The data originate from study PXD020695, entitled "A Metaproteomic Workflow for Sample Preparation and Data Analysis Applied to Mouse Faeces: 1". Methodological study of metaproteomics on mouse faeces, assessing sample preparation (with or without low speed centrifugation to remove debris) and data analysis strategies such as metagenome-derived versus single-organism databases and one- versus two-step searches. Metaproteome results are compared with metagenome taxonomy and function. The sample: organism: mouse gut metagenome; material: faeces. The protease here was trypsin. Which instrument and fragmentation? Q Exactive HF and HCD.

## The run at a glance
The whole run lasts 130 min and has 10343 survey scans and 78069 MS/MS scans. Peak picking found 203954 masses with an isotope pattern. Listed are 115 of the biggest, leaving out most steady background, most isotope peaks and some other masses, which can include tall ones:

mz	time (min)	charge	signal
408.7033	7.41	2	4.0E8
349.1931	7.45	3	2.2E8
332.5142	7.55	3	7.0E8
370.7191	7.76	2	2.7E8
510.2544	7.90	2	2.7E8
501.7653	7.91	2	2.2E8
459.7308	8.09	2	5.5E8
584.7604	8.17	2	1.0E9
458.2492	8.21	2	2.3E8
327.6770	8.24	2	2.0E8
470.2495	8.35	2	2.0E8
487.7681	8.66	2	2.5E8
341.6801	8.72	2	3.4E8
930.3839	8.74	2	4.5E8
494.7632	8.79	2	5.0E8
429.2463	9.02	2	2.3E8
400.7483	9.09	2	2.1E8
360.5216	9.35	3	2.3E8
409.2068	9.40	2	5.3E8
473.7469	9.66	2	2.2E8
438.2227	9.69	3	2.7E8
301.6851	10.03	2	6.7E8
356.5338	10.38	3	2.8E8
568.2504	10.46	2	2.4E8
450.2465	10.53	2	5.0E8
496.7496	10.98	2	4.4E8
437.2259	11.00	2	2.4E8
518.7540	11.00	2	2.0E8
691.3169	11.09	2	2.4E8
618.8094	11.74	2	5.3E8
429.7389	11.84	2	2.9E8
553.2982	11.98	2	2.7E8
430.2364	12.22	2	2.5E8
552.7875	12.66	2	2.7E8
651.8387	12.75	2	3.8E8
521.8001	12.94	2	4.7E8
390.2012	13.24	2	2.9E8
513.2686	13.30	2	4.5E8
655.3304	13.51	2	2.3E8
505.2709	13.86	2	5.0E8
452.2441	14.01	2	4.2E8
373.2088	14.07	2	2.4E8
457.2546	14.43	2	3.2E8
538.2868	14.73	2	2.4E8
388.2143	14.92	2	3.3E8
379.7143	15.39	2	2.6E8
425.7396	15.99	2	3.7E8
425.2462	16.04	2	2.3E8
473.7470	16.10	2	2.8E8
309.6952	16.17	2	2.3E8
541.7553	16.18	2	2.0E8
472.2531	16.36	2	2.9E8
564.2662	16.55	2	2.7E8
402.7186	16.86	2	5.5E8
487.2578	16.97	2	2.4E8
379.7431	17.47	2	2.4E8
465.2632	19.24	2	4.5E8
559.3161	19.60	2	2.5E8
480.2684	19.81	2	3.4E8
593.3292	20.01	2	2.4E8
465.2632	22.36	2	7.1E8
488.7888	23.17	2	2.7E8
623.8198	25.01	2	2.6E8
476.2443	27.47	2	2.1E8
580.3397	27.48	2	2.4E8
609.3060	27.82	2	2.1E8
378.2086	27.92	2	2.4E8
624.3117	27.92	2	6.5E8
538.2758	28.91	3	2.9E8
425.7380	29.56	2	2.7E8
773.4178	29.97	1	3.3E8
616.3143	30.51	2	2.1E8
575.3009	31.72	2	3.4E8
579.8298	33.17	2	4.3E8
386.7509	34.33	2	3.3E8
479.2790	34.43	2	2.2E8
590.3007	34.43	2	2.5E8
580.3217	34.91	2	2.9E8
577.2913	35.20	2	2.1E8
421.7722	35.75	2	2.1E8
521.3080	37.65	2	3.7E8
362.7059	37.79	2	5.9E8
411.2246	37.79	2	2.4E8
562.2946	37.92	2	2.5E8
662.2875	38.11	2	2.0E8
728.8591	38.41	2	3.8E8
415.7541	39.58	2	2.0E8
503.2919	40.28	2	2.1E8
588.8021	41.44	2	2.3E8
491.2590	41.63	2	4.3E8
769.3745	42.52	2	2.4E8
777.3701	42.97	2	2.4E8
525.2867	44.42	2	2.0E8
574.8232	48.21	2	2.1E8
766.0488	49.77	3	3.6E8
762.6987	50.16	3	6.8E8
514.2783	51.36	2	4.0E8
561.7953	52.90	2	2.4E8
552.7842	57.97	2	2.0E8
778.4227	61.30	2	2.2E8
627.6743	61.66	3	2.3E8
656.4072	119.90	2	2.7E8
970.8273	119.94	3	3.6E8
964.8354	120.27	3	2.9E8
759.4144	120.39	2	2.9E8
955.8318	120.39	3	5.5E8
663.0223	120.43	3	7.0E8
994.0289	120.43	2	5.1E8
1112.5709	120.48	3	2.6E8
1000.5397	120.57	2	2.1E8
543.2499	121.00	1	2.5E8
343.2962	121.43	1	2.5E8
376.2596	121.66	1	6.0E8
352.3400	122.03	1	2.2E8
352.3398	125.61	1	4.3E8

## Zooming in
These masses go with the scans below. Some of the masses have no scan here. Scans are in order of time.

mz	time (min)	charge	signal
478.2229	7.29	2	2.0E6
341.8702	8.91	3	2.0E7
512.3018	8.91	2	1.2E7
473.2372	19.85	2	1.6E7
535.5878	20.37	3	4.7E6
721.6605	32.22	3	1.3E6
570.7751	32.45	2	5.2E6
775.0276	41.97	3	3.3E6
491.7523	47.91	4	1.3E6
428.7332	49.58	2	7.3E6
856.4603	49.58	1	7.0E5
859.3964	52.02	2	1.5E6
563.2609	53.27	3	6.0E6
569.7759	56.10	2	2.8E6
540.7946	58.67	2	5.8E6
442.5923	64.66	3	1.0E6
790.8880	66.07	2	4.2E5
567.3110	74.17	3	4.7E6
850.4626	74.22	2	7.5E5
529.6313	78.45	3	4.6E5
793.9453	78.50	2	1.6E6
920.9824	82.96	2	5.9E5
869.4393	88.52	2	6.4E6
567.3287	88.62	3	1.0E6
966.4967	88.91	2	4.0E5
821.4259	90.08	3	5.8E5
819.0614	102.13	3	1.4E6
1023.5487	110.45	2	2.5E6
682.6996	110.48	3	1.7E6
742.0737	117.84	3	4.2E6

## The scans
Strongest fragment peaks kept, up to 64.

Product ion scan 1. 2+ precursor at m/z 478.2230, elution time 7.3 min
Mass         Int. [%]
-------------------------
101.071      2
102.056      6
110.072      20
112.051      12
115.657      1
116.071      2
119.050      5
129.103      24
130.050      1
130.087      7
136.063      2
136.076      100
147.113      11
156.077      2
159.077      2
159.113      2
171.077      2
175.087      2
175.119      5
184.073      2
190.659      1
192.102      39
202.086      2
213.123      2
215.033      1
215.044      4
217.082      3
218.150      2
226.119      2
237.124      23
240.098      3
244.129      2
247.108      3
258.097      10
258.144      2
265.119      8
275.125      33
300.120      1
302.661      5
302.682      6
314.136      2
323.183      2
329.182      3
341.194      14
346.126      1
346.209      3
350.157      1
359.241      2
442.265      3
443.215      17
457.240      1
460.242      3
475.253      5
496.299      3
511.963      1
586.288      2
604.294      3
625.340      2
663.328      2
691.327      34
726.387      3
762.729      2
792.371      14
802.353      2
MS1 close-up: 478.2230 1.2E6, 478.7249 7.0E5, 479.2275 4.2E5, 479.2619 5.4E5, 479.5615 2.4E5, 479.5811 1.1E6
Matched peaks:
- 147.113: y1+ +K
- 218.150: y2+ +A
- 346.209: y3+ +Q
- 475.253: y4+ +E
- 604.294: y5+ +E
- 691.327: y6+ +S
- 792.371: y7+ +T
- 265.119: b2+ +YT
- 129.103: y1-H2O+
- 130.087: y1-NH3+
- 329.182: y3-NH3+
- 457.240: y4-H2O+
- 586.288: y5-H2O+
- 247.108: b2-H2O+
- 237.124: a2+
- 217.082: int. SE
- 346.126: int. SEE
- 101.071: Q immonium
- 102.056: E immonium
- 136.076: Y immonium
Candidate: YTSEEQAK
ID confidence: 99%
Close rivals: none found

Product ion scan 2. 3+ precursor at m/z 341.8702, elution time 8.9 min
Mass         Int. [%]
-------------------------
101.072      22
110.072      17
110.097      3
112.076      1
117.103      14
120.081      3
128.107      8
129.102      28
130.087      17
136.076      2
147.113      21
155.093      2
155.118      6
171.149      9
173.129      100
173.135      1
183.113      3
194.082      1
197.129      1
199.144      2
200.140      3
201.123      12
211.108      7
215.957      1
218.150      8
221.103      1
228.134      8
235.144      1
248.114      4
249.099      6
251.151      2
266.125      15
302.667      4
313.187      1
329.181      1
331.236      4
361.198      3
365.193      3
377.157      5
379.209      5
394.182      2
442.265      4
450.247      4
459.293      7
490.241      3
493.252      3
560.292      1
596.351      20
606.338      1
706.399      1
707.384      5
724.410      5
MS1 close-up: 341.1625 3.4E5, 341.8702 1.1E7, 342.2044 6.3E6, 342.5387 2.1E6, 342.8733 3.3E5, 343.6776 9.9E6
Matched peaks:
- 147.113: y1+ +K
- 218.150: y2+ +A
- 331.236: y3+ +L
- 459.293: y4+ +Q
- 596.351: y5+ +H
- 724.410: y6+ +Q
- 201.123: b2+ +TV
- 129.102: y1-H2O+
- 130.087: y1-NH3+
- 200.140: y2-H2O+
- 442.265: y4-NH3+
- 707.384: y6-NH3+
- 183.113: b2-H2O+
- 173.129: a2+
- 171.149: int. VV-CO
- 199.144: int. VV
- 228.134: int. VQ
- 266.125: int. QH
- 313.187: int. QLA
- 365.193: int. VQH
- 379.209: int. HQL
- 394.182: int. QHQ
- 450.247: int. HQLA
- 493.252: int. VQHQ
- 101.072: Q immonium
- 110.072: H immonium
Candidate: TVVQHQLAK
ID confidence: 99%
Close rivals: none found

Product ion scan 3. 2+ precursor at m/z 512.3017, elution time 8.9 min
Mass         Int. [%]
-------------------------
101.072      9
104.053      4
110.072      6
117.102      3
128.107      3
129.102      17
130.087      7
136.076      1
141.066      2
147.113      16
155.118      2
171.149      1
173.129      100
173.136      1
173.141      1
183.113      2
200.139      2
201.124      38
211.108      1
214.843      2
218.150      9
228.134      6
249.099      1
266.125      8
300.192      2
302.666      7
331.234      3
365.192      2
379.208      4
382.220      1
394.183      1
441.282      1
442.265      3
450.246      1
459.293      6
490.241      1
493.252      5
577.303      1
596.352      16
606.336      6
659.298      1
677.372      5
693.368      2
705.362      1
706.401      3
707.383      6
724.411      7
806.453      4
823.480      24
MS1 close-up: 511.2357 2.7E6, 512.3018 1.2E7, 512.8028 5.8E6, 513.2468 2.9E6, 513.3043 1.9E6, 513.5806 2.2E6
The same neutral mass as scan 2, in a different charge state and at about the same time. Recurring here: that scan's b2+, y1+, y2+, y3+, y4+, y5+ and y6+.
Matched peaks:
- 147.113: y1+ +K
- 218.150: y2+ +A
- 331.234: y3+ +L
- 459.293: y4+ +Q
- 596.352: y5+ +H
- 724.411: y6+ +Q
- 823.480: y7+ +V
- 201.124: b2+ +TV
- 300.192: b3+ +V
- 693.368: b6+ +QHQ
- 806.453: b7+ +L
- 129.102: y1-H2O+
- 130.087: y1-NH3+
- 200.139: y2-H2O+
- 441.282: y4-H2O+
- 442.265: y4-NH3+
- 707.383: y6-NH3+
- 183.113: b2-H2O+
- 173.129: a2+
- 228.134: int. VQ
- 266.125: int. QH
- 365.192: int. VQH
- 379.208: int. HQL
- 394.183: int. QHQ
- 450.246: int. HQLA
- 493.252: int. VQHQ
- 101.072: Q immonium
- 110.072: H immonium
Candidate: TVVQHQLAK
ID confidence: 99%
Close rivals: none found

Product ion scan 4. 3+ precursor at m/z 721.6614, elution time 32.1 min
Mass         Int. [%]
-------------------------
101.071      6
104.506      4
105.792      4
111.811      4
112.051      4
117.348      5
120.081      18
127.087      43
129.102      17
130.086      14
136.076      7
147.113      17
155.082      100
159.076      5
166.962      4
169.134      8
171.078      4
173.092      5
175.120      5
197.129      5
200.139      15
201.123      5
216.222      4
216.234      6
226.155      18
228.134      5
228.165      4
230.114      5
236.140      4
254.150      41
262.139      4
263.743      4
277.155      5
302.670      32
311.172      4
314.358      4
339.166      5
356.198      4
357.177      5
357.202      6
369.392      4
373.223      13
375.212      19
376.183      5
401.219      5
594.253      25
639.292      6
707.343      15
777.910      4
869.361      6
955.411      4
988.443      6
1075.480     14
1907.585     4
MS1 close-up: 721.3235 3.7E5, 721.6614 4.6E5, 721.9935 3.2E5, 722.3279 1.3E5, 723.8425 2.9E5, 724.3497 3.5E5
Matched peaks:
- 147.113: y1+ +K
- 262.139: y2+ +D
- 376.183: y3+ +N
- 594.253: y5+ +SM
- 707.343: y6+ +I
- 988.443: y9+ +GSH
- 1075.480: y10+ +S
- 155.082: b2+ +GP
- 254.150: b3+ +V
- 401.219: b4+ +F
- 129.102: y1-H2O+
- 130.086: y1-NH3+
- 236.140: b3-H2O+
- 127.087: a2+
- 226.155: a3+
- 373.223: a4+
- 159.076: int. GT
- 169.134: int. PV-CO
- 197.129: int. PV
- 201.123: int. IS
- 101.071: Q immonium
- 120.081: F immonium
Candidate: GPVFGTGNDNQSGSHISMNDK with an M+1 precursor
ID confidence: 80%
Close rivals: GPVFGTGN(+0.98)DNQSGSHISMNDK, probability 10%; GPVFGTGNDN(+0.98)QSGSHISMNDK, probability 5%
Either deamidation, or the instrument picked a heavier isotope.

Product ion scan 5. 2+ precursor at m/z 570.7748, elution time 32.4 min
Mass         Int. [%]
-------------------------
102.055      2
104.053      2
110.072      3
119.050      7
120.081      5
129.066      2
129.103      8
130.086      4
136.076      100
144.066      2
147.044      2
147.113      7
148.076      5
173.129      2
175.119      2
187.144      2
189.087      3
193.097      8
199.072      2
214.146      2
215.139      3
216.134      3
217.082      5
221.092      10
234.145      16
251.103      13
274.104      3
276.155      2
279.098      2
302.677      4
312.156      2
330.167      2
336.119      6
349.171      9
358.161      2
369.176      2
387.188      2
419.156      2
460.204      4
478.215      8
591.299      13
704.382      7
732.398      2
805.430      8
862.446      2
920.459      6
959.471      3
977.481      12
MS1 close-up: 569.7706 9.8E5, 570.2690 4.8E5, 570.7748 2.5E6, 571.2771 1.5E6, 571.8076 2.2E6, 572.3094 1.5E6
Matched peaks:
- 147.113: y1+ +K
- 234.145: y2+ +S
- 349.171: y3+ +D
- 478.215: y4+ +E
- 591.299: y5+ +L
- 704.382: y6+ +L
- 805.430: y7+ +T
- 920.459: y8+ +D
- 977.481: y9+ +G
- 221.092: b2+ +YG
- 336.119: b3+ +D
- 129.103: y1-H2O+
- 130.086: y1-NH3+
- 216.134: y2-H2O+
- 460.204: y4-H2O+
- 959.471: y9-H2O+
- 419.156: b4-H2O+
- 193.097: a2+
- 187.144: int. TL-CO
- 189.087: int. DT-CO
- 199.072: int. DT-H2O
- 215.139: int. TL
- 217.082: int. DT
- 274.104: int. GDT
- 312.156: int. DTL-H2O
- 330.167: int. DTL
- 358.161: int. LED
- 387.188: int. GDTL
- 102.055: E immonium
- 136.076: Y immonium
Candidate: YGDTLLEDSK
ID confidence: 99%
Close rivals: none found

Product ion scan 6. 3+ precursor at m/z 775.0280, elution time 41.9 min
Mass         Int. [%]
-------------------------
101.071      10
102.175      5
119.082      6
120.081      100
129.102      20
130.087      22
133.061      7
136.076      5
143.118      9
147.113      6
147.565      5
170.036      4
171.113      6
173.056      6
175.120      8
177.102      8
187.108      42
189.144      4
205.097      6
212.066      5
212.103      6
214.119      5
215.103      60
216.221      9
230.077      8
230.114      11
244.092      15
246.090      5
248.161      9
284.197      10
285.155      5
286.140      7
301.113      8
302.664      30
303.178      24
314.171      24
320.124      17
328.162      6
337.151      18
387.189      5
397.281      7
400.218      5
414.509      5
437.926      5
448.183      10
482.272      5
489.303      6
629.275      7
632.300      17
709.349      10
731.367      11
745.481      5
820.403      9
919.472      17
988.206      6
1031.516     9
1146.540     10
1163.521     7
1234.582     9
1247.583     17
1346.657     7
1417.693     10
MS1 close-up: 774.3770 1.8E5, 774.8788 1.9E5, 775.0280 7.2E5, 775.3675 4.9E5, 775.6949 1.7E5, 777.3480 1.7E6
Matched peaks:
- 175.120: y1+ +R
- 303.178: y2+ +Q
- 632.300: y5+ +EAE
- 731.367: y6+ +V
- 1031.516: y9+ +GDK
- 1146.540: y10+ +D
- 1247.583: y11+ +T
- 1346.657: y12+ +V
- 1417.693: y13+ +A
- 709.349: y13++
- 205.097: b2+ +FG
- 320.124: b3+ +D
- 448.183: b4+ +Q
- 177.102: a2+
- 285.155: int. NVA
- 301.113: int. GDQ
- 328.162: int. NNV
- 387.189: int. AVTD
- 400.218: int. GDKV
- 101.071: Q immonium
- 120.081: F immonium
Candidate: FGDQMNNVAVTDGDKVEAEQR
ID confidence: 99%
Close rivals: none found

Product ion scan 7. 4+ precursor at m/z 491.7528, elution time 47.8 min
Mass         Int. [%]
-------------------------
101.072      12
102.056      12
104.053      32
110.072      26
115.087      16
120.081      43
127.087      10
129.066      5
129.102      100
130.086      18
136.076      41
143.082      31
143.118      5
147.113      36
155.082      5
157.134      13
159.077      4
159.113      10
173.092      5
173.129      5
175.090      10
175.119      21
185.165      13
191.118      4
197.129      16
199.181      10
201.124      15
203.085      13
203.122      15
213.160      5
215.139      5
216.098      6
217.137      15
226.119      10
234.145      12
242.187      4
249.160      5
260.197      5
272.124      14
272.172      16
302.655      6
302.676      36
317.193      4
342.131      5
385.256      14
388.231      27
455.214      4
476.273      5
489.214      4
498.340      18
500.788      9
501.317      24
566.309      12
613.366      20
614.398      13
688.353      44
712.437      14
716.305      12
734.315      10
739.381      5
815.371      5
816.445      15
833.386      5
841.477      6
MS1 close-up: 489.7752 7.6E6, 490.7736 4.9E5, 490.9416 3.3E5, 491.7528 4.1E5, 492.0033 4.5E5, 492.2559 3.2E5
Matched peaks:
- 147.113: y1+ +K
- 234.145: y2+ +S
- 476.273: y4+ +EL
- 688.353: y6+ +PD
- 816.445: y7+ +K
- 500.788: y9++ +AI
- 566.309: y10++ +M
- 489.214: b4+
- 734.315: b7+ +TGS
- 833.386: b8+ +V
- 129.102: y1-H2O+
- 130.086: y1-NH3+
- 226.119: b2-NH3+
- 716.305: b7-H2O+
- 815.371: b8-H2O+
- 342.131: int. PDE
- 455.214: int. PDEL
- 102.056: E immonium
- 104.053: M immonium
Candidate: KNDMTGSVMAIKPDELSK
ID confidence: 99%
Close rivals: none found

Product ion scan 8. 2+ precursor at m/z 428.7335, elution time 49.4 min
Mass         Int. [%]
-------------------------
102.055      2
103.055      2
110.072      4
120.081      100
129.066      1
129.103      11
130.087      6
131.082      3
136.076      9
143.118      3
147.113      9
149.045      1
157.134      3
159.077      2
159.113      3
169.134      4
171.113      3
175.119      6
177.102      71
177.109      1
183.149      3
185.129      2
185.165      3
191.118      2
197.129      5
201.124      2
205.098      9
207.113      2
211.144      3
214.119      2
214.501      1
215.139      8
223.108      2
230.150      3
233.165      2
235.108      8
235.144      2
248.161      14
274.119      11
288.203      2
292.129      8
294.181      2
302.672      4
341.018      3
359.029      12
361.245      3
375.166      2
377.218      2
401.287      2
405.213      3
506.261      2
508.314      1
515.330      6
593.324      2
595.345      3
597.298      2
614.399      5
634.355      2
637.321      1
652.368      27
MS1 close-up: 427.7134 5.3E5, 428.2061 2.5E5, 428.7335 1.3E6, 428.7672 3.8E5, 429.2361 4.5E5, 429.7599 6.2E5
Matched peaks:
- 147.113: y1+ +K
- 248.161: y2+ +T
- 361.245: y3+ +I
- 508.314: y4+ +F
- 595.345: y5+ +S
- 652.368: y6+ +G
- 205.098: b2+ +GF
- 129.103: y1-H2O+
- 130.087: y1-NH3+
- 230.150: y2-H2O+
- 634.355: y6-H2O+
- 177.102: a2+
- 197.129: int. IT-H2O
- 207.113: int. SF-CO
- 215.139: int. IT
- 235.108: int. SF
- 274.119: int. FGS-H2O
- 292.129: int. FGS
- 405.213: int. GSFI
- 120.081: F immonium
Candidate: GFGSFITK
ID confidence: 95%
Close rivals: none found

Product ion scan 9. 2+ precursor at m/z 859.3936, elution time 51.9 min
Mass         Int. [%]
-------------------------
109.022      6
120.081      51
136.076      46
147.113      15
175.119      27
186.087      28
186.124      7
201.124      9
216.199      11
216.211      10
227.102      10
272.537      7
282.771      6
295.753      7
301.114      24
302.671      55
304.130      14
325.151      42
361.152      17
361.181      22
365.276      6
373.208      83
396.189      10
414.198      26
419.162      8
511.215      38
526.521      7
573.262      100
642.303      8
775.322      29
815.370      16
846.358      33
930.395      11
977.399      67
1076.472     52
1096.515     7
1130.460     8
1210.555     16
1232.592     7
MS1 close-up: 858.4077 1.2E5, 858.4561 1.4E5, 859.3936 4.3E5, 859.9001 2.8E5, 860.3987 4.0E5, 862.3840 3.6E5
Matched peaks:
- 175.119: y1+ +R
- 361.181: y3+ +AD
- 573.262: y5+ +PD
- 775.322: y7+ +SD
- 846.358: y8+ +A
- 977.399: y9+ +M
- 1076.472: y10+ +V
- 414.198: b4+
- 642.303: b6+ +DI
- 325.151: b3-H2O+
- 396.189: b4-H2O+
- 511.215: b5-H2O+
- 201.124: a2+
- 186.087: int. NA
- 301.114: int. NAD
Candidate: EVNADIVMASDPDADR
ID confidence: 99%
Close rivals: none found

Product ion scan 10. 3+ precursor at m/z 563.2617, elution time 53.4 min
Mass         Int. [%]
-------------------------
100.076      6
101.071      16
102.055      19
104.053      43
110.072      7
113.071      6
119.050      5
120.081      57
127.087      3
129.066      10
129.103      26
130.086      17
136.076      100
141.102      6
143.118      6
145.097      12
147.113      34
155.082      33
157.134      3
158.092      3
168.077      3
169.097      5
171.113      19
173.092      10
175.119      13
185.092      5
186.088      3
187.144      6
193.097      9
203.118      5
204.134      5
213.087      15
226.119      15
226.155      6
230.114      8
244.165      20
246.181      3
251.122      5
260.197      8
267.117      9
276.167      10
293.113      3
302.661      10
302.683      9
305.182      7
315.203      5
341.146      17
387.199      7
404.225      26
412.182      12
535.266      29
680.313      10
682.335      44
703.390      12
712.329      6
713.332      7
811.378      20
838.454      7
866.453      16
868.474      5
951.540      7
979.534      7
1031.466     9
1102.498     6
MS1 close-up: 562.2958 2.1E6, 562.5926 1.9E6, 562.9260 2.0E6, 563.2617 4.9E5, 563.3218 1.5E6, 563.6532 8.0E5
Matched peaks:
- 175.119: y1+ +R
- 276.167: y2+ +T
- 404.225: y3+ +Q
- 535.266: y4+ +M
- 682.335: y5+ +F
- 811.378: y6+ +E
- 1031.466: y8+ +GY
- 1102.498: y9+ +A
- 173.092: b2+ +AT
- 712.329: b8+
- 158.092: y1-NH3+
- 387.199: y3-NH3+
- 155.082: b2-H2O+
- 226.119: b3-H2O+
- 145.097: a2+
- 129.066: int. AG
- 141.102: int. AP-CO
- 169.097: int. AP
- 185.092: int. PD-CO
- 213.087: int. PD
- 230.114: int. QT
- 293.113: int. YE
- 341.146: int. PDQ
- 412.182: int. APDQ
- 101.071: Q immonium
- 102.055: E immonium
- 104.053: M immonium
- 120.081: F immonium
- 136.076: Y immonium
- 713.332: b8+ isotope
Candidate: ATAPDQAGYEFMQTR with an M+2 precursor
ID confidence: 99%
Close rivals: none found

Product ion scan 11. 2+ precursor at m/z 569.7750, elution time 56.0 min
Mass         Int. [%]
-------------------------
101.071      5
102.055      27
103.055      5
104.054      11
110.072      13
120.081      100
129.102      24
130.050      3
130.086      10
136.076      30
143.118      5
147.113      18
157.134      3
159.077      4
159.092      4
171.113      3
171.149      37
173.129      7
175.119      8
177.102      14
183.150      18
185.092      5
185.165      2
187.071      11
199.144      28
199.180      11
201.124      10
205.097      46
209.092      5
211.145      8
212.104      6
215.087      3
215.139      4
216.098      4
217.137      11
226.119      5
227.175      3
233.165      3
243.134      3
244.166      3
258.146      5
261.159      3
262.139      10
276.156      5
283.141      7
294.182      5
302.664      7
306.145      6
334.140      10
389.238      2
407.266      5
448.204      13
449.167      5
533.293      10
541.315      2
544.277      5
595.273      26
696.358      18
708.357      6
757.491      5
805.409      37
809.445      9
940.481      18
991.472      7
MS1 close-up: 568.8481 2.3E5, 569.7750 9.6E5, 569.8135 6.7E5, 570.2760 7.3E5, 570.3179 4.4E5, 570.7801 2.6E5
Matched peaks:
- 147.113: y1+ +K
- 262.139: y2+ +D
- 448.204: y4+ +GE
- 595.273: y5+ +F
- 708.357: y6+ +I
- 805.409: y7+ +P
- 991.472: y9+ +GE
- 205.097: b2+ +FG
- 334.140: b3+ +E
- 544.277: b5+ +PI
- 129.102: y1-H2O+
- 130.086: y1-NH3+
- 177.102: a2+
- 306.145: a3+
- 159.077: int. GE-CO
- 183.150: int. PI-CO
- 187.071: int. GE
- 211.145: int. PI
- 233.165: int. IF-CO
- 261.159: int. IF
- 449.167: int. FGED
- 102.055: E immonium
- 120.081: F immonium
Candidate: FGEPIFGEDK
ID confidence: 99%
Close rivals: none found

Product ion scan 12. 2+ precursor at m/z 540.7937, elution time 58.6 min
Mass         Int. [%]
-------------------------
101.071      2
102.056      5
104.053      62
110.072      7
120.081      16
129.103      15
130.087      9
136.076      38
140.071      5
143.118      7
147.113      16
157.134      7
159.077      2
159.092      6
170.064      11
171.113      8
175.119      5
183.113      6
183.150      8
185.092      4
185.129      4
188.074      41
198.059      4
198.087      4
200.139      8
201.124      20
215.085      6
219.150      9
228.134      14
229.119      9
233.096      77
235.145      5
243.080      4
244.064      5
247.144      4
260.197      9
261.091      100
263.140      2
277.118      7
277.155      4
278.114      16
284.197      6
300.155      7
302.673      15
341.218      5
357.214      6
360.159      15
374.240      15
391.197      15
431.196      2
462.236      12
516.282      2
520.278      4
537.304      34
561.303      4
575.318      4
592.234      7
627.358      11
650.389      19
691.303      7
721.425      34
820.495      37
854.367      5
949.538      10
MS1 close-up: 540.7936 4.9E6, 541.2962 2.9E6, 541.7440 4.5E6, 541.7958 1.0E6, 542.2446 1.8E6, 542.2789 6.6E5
Matched peaks:
- 147.113: y1+ +K
- 260.197: y2+ +I
- 374.240: y3+ +N
- 537.304: y4+ +Y
- 650.389: y5+ +I
- 721.425: y6+ +A
- 820.495: y7+ +V
- 949.538: y8+ +E
- 261.091: b2+ +ME
- 360.159: b3+ +V
- 431.196: b4+ +A
- 129.103: y1-H2O+
- 130.087: y1-NH3+
- 357.214: y3-NH3+
- 520.278: y4-NH3+
- 243.080: b2-H2O+
- 233.096: a2+
- 143.118: int. VA-CO
- 157.134: int. AI-CO
- 171.113: int. VA
- 185.129: int. AI
- 200.139: int. NI-CO
- 201.124: int. EV-CO
- 228.134: int. NI
- 229.119: int. EV
- 277.155: int. IY
- 278.114: int. YN
- 284.197: int. VAI
- 300.155: int. EVA
- 391.197: int. IYN
- 462.236: int. AIYN
- 102.056: E immonium
- 104.053: M immonium
- 136.076: Y immonium
Candidate: MEVAIYNIK
ID confidence: 99%
Close rivals: none found

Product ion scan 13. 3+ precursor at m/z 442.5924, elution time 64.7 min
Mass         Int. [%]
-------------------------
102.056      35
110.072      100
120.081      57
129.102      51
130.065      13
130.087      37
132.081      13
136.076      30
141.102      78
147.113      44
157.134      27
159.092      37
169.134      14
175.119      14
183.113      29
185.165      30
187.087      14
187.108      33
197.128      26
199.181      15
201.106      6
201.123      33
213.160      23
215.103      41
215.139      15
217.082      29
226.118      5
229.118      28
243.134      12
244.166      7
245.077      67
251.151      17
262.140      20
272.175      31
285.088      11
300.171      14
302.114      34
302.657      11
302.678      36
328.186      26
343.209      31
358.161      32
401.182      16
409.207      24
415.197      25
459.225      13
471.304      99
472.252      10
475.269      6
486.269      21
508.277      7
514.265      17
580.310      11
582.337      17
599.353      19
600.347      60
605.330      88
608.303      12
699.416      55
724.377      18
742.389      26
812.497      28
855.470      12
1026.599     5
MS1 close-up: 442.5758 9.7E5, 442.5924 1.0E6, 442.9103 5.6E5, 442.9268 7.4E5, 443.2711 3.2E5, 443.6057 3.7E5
Matched peaks:
- 147.113: y1+ +K
- 471.304: y4+ +PAR
- 600.347: y5+ +E
- 699.416: y6+ +V
- 812.497: y7+ +L
- 1026.599: y9+ +DV
- 300.171: b2+ +LW
- 415.197: b3+ +D
- 514.265: b4+ +V
- 855.470: b7+ +LVE
- 129.102: y1-H2O+
- 130.087: y1-NH3+
- 582.337: y5-H2O+
- 272.175: a2+
- 486.269: a4+
- 328.186: int. DVL
- 401.182: int. WDV
- 102.056: E immonium
- 159.092: W immonium
Candidate: LWDVLVEPARK
ID confidence: 99%
Close rivals: none found
Probable second peptide in the scan: LDELLHPVFDK, 3+, precursor 442.58. Ions: b2+ 229.118, y2+ 262.140, b3+ 358.161, y3+ 409.207, y4+ 508.277, y5+ 605.330, y6+ 742.389

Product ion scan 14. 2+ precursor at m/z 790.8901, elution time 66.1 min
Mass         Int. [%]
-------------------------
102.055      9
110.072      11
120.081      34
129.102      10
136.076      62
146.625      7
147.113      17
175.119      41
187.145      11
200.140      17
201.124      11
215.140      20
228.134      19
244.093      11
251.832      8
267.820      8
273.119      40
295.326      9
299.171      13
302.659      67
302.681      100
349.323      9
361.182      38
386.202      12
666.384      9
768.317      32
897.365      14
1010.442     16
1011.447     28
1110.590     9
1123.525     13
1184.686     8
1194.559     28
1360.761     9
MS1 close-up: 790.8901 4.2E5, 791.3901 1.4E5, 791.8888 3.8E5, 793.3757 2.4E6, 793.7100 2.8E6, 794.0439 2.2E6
Matched peaks:
- 175.119: y1+ +R
- 361.182: y3+ +GE
- 768.317: y6+ +YED
- 897.365: y7+ +E
- 1010.442: y8+ +I
- 1123.525: y9+ +L
- 1194.559: y10+ +A
- 273.119: b3+ +SAN
- 386.202: b4+ +I
- 666.384: b7-NH3+
- 200.140: int. NI-CO
- 228.134: int. NI
- 299.171: int. ANI
- 102.055: E immonium
- 136.076: Y immonium
- 1011.447: y8+ isotope
Candidate: SANIALIEYEDGER with an M+1 precursor
ID confidence: 99%
Close rivals: none found

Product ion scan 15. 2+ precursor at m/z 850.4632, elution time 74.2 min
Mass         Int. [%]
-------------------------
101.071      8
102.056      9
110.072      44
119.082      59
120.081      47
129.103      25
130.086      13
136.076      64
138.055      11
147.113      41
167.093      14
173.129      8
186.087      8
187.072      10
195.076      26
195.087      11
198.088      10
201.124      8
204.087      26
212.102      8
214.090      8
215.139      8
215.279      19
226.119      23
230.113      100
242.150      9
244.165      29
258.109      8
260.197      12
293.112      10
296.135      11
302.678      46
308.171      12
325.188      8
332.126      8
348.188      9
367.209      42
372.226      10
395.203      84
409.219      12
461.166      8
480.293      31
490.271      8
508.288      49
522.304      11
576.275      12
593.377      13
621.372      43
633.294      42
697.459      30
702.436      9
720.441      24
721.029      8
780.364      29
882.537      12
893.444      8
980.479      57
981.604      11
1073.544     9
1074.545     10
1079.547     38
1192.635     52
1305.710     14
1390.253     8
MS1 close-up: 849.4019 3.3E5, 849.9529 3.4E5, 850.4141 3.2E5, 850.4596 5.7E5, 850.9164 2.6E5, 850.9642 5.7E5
Matched peaks:
- 147.113: y1+ +K
- 348.188: y3+ +NS
- 576.275: y6+ +NGG
- 633.294: y7+ +G
- 780.364: y8+ +F
- 893.444: y9+ +L
- 980.479: y10+ +S
- 1079.547: y11+ +V
- 1192.635: y12+ +L
- 1305.710: y13+ +I
- 201.124: b2+ +VT
- 395.203: b4+ +GH
- 508.288: b5+ +I
- 621.372: b6+ +L
- 720.441: b7+ +V
- 129.103: y1-H2O+
- 130.086: y1-NH3+
- 702.436: b7-H2O+
- 173.129: a2+
- 367.209: a4+
- 480.293: a5+
- 593.377: a6+
- 167.093: int. GH-CO
- 195.087: int. GH
- 296.135: int. TGH
- 308.171: int. GHI
- 409.219: int. TGHI
- 110.072: H immonium
- 120.081: F immonium
Candidate: VTGHILVSLFGNGGNSK
ID confidence: 99%
Close rivals: none found

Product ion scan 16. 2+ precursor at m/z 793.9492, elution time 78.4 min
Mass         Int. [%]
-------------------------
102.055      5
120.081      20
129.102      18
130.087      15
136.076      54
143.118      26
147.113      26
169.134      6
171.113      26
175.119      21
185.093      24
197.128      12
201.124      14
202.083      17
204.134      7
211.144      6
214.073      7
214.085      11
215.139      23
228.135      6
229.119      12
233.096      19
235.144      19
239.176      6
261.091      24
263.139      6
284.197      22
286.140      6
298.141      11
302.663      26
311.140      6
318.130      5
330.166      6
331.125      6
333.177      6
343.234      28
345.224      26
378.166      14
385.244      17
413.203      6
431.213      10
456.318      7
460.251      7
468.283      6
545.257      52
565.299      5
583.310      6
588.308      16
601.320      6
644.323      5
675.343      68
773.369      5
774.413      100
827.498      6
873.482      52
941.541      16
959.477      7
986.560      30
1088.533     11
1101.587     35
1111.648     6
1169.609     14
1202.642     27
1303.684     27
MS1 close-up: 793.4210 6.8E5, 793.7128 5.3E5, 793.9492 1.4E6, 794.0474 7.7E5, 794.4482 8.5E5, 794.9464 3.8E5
Matched peaks:
- 175.119: y1+ +R
- 345.224: y3+ +AV
- 460.251: y4+ +D
- 588.308: y5+ +Q
- 675.343: y6+ +S
- 774.413: y7+ +V
- 873.482: y8+ +V
- 986.560: y9+ +L
- 1101.587: y10+ +D
- 1202.642: y11+ +T
- 1303.684: y12+ +T
- 171.113: b2+ +GL
- 284.197: b3+ +I
- 385.244: b4+ +T
- 601.320: b6+ +TD
- 468.283: b5-H2O+
- 583.310: b6-H2O+
- 143.118: a2+
- 197.128: int. IT-H2O
- 201.124: int. DL-CO
- 215.139: int. IT
- 229.119: int. DL
- 286.140: int. DAV
- 318.130: int. TTD
- 330.166: int. TDL
- 331.125: int. SQD
- 431.213: int. ITTD
Candidate: GLITTDLVVSQDAVR
ID confidence: 90%
Close rivals: none found
Probable second peptide in the scan: EMVDGLNNSGLLPVK, 2+, precursor 793.42. Ions: y1+ 147.113, b2+ 261.091, y3+ 343.234, y4+ 456.318, y8+ 827.498, y9+ 941.541, y11+ 1111.648

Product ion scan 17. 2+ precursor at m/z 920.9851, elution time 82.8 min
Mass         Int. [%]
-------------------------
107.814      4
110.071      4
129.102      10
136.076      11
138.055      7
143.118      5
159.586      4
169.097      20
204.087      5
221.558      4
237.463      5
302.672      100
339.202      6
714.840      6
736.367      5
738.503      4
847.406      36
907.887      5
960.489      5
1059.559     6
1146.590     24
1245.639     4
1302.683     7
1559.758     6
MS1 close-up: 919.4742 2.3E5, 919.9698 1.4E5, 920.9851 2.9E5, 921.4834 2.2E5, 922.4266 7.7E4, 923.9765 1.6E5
Matched peaks:
- 847.406: y8+
- 960.489: y9+ +I
- 1059.559: y10+ +V
- 1146.590: y11+ +S
- 1302.683: y13+ +GV
- 169.097: b2+ +AP
- 339.202: b4+ +IG
Candidate: APIGAEGVSVIPFGNGAER
ID confidence: 99%
Close rivals: none found

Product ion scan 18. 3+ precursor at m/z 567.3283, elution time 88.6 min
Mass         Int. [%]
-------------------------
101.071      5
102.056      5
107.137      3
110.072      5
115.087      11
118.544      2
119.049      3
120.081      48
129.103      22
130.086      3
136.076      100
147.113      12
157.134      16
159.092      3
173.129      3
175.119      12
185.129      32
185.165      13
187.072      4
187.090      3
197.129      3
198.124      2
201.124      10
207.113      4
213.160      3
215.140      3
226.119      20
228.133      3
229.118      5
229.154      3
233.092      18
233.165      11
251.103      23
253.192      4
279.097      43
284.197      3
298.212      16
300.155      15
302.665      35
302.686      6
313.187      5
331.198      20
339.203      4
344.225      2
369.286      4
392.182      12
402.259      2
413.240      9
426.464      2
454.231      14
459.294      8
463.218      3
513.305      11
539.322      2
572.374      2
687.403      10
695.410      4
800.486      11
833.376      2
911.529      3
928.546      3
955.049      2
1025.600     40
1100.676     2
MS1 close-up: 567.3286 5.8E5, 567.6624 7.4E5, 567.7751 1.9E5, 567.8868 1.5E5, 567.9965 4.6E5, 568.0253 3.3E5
Matched peaks:
- 147.113: y1+ +K
- 331.198: y3+ +PS
- 459.294: y4+ +K
- 572.374: y5+ +I
- 687.403: y6+ +D
- 800.486: y7+ +L
- 928.546: y8+ +Q
- 1025.600: y9+ +P
- 513.305: y9++
- 279.097: b2+ +YD
- 392.182: b3+ +L
- 463.218: b4+ +A
- 129.103: y1-H2O+
- 130.086: y1-NH3+
- 313.187: y3-H2O+
- 911.529: y8-NH3+
- 251.103: a2+
- 157.134: int. LA-CO
- 185.129: int. LA
- 185.165: int. LV-CO
- 197.129: int. VP
- 198.124: int. PQ-CO
- 201.124: int. DL-CO
- 213.160: int. LV
- 226.119: int. PQ
- 229.118: int. DL
- 284.197: int. ALV
- 298.212: int. LAL
- 300.155: int. DLA
- 339.203: int. PQL
- 413.240: int. DLAL
- 454.231: int. PQLD
- 695.410: int. PQLDIK
- 101.071: Q immonium
- 136.076: Y immonium
Candidate: YDLALVPQLDIKPSK
ID confidence: 99%
Close rivals: none found

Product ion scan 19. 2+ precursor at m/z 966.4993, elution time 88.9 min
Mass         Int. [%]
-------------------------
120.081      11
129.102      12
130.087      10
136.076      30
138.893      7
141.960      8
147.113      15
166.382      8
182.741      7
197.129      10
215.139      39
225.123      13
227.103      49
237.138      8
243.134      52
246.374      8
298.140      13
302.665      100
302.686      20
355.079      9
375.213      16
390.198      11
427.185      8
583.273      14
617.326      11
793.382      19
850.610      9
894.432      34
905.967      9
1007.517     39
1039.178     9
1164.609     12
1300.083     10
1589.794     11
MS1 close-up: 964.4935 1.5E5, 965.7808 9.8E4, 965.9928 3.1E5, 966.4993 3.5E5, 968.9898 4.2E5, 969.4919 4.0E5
Matched peaks:
- 147.113: y1+ +K
- 390.198: y4+ +AGD
- 793.382: y8+
- 894.432: y9+ +T
- 1007.517: y10+ +L
- 1589.794: y16+
- 243.134: b2+ +EL
- 129.102: y1-H2O+
- 130.087: y1-NH3+
- 225.123: b2-H2O+
- 215.139: a2+
- 298.140: int. PEA
- 427.185: int. PEAE
- 583.273: int. PEAEGV
- 120.081: F immonium
Candidate: ELVPEAEGVLTGAQFAGDK with an M+1 precursor
ID confidence: 90%
Close rivals: none found

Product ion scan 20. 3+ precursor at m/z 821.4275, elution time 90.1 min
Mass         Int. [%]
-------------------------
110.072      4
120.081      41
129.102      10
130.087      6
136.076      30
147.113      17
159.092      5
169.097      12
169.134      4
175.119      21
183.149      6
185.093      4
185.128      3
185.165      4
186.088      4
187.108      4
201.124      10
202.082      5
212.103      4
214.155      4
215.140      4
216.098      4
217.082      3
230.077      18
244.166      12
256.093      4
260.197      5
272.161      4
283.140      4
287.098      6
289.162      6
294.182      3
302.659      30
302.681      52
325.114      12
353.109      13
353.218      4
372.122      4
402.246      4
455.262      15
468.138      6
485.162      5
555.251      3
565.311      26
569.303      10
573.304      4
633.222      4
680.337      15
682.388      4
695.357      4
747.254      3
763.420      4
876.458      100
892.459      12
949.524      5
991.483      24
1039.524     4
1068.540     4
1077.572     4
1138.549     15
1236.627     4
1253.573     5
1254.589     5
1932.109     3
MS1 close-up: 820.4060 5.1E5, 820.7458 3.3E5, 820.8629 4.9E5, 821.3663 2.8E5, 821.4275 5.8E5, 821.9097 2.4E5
Matched peaks:
- 147.113: y1+ +K
- 244.166: y2+ +P
- 455.262: y4+ +PN
- 569.303: y5+ +N
- 682.388: y6+ +I
- 1068.540: y10+
- 1236.627: y12+ +PA
- 169.097: b2+ +AP
- 573.304: b5+ +YLQ
- 892.459: b8+ +YGV
- 1039.524: b9+ +F
- 129.102: y1-H2O+
- 130.087: y1-NH3+
- 283.140: int. PAN
- 555.251: int. PANSNA
- 120.081: F immonium
- 136.076: Y immonium
Candidate: APYLQYGVFVSPANSNAINPNPK with an M+1 precursor
ID confidence: 99%
Close rivals: none found

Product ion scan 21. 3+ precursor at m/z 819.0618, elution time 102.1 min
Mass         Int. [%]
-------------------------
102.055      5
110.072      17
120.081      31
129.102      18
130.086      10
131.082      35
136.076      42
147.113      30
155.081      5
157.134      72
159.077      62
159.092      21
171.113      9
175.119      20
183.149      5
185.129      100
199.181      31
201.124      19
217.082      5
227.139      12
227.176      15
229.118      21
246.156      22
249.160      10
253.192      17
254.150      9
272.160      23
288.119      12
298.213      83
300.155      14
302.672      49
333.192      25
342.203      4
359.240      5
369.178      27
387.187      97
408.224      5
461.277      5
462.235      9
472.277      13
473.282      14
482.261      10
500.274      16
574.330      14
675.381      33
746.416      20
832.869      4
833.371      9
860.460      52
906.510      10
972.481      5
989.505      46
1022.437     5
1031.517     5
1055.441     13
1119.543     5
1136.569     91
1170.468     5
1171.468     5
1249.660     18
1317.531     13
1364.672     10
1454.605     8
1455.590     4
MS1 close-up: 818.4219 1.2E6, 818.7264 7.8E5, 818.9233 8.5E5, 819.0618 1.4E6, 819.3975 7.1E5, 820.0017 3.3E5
Matched peaks:
- 147.113: y1+ +K
- 333.192: y2+ +W
- 462.235: y3+ +E
- 1055.441: y9+
- 1170.468: y10+ +D
- 1317.531: y11+ +F
- 1454.605: y12+ +H
- 832.869: y14++ +PI
- 1022.437: y17++ +YSE
- 185.129: b2+ +AL
- 298.213: b3+ +L
- 129.102: y1-H2O+
- 130.086: y1-NH3+
- 157.134: a2+
- 102.055: E immonium
- 110.072: H immonium
- 120.081: F immonium
- 136.076: Y immonium
- 159.092: W immonium
- 833.371: y14++ isotope
- 1171.468: y10+ isotope
Candidate: ALLLYSEPIHFDGNGYSDEWK with an M+1 precursor
ID confidence: 99%
Close rivals: none found

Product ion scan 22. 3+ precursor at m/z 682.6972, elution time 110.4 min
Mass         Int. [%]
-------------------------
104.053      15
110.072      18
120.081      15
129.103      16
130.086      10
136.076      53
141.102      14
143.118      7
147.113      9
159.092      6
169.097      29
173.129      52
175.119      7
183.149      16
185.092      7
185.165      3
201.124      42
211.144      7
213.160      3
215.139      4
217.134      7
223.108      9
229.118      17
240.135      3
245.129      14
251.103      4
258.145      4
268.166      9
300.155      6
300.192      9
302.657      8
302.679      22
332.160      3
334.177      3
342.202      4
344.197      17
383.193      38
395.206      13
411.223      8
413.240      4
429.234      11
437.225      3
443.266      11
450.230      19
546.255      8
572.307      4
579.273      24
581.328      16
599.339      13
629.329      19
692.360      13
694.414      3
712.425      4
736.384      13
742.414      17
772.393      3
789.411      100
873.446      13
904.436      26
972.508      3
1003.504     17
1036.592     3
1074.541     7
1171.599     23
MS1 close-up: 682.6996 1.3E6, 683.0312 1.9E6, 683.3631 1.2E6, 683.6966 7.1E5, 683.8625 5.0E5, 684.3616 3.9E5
Matched peaks:
- 175.119: y1+ +R
- 450.230: y4+ +STS
- 579.273: y5+ +E
- 692.360: y6+ +L
- 789.411: y7+ +P
- 395.206: y7++
- 904.436: y8+ +D
- 1003.504: y9+ +V
- 1074.541: y10+ +A
- 1171.599: y11+ +P
- 201.124: b2+ +SI
- 300.192: b3+ +V
- 429.234: b4+ +E
- 599.339: b6+ +LG
- 712.425: b7+ +I
- 411.223: b4-H2O+
- 581.328: b6-H2O+
- 694.414: b7-H2O+
- 173.129: a2+
- 141.102: int. PA-CO
- 169.097: int. PA
- 183.149: int. PL-CO
- 185.165: int. IV-CO
- 211.144: int. PL
- 213.160: int. IV
- 229.118: int. VE
- 268.166: int. PAV
- 300.155: int. ELG
- 332.160: int. YPA
- 334.177: int. GIY
- 342.202: int. IVE
- 383.193: int. PAVD
- 413.240: int. ELGI
- 136.076: Y immonium
Candidate: SIVELGIYPAVDPLESTSR
ID confidence: 99%
Close rivals: none found

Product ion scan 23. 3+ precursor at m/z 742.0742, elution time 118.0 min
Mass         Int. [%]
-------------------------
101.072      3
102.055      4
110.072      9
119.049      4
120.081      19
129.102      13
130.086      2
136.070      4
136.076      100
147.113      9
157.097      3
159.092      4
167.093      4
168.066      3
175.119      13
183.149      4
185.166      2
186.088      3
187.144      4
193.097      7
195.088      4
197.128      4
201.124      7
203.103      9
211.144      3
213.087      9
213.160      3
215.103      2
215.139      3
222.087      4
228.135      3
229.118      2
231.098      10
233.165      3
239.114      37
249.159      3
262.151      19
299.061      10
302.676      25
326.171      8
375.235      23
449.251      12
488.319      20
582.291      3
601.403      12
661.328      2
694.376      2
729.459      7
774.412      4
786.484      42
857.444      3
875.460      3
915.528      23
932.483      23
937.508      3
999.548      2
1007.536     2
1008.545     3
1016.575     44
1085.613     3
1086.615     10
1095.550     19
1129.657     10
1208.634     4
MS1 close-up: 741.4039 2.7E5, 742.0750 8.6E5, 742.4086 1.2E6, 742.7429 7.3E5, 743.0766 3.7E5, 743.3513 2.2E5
Matched peaks:
- 175.119: y1+ +R
- 262.151: y2+ +S
- 375.235: y3+ +L
- 488.319: y4+ +I
- 601.403: y5+ +I
- 729.459: y6+ +Q
- 786.484: y7+ +G
- 915.528: y8+ +E
- 1016.575: y9+ +T
- 1129.657: y10+ +I
- 239.114: b2+ +TH
- 449.251: b4+ +PI
- 661.328: b6+ +PD
- 774.412: b7+ +L
- 875.460: b8+ +T
- 932.483: b9+ +G
- 1095.550: b10+ +Y
- 1208.634: b11+ +I
- 999.548: y9-NH3+
- 857.444: b8-H2O+
- 183.149: int. PI-CO
- 186.088: int. GQ
- 187.144: int. LT-CO
- 197.128: int. LT-H2O
- 201.124: int. LS
- 203.103: int. TE-CO
- 211.144: int. PI
- 213.087: int. PD
- 215.139: int. LT
- 229.118: int. DL
- 231.098: int. TE
- 326.171: int. IPD
- 101.072: Q immonium
- 102.055: E immonium
- 110.072: H immonium
- 136.076: Y immonium
Candidate: THPIPDLTGYITEGQIILSR
ID confidence: 99%
Close rivals: none found

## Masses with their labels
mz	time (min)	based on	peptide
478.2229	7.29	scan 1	YTSEEQAK
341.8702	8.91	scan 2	TVVQHQLAK
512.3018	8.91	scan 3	TVVQHQLAK
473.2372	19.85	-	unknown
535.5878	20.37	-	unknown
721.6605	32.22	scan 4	GPVFGTGNDNQSGSHISMNDK with an M+1 precursor (uncertain)
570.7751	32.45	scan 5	YGDTLLEDSK
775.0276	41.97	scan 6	FGDQMNNVAVTDGDKVEAEQR
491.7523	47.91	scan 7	KNDMTGSVMAIKPDELSK
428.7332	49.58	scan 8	GFGSFITK
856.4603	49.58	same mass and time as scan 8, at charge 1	GFGSFITK
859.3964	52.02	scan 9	EVNADIVMASDPDADR
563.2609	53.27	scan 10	ATAPDQAGYEFMQTR with an M+2 precursor
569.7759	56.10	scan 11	FGEPIFGEDK
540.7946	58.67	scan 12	MEVAIYNIK
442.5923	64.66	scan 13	LWDVLVEPARK
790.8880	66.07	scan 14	SANIALIEYEDGER with an M+1 precursor
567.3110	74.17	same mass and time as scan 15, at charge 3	VTGHILVSLFGNGGNSK
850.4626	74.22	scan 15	VTGHILVSLFGNGGNSK
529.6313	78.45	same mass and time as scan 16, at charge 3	GLITTDLVVSQDAVR
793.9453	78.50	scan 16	GLITTDLVVSQDAVR
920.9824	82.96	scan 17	APIGAEGVSVIPFGNGAER
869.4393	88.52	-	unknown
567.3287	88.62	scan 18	YDLALVPQLDIKPSK
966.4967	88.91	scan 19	ELVPEAEGVLTGAQFAGDK with an M+1 precursor
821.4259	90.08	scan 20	APYLQYGVFVSPANSNAINPNPK with an M+1 precursor
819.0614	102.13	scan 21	ALLLYSEPIHFDGNGYSDEWK with an M+1 precursor
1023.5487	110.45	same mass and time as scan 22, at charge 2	SIVELGIYPAVDPLESTSR
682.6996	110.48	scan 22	SIVELGIYPAVDPLESTSR
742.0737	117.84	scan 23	THPIPDLTGYITEGQIILSR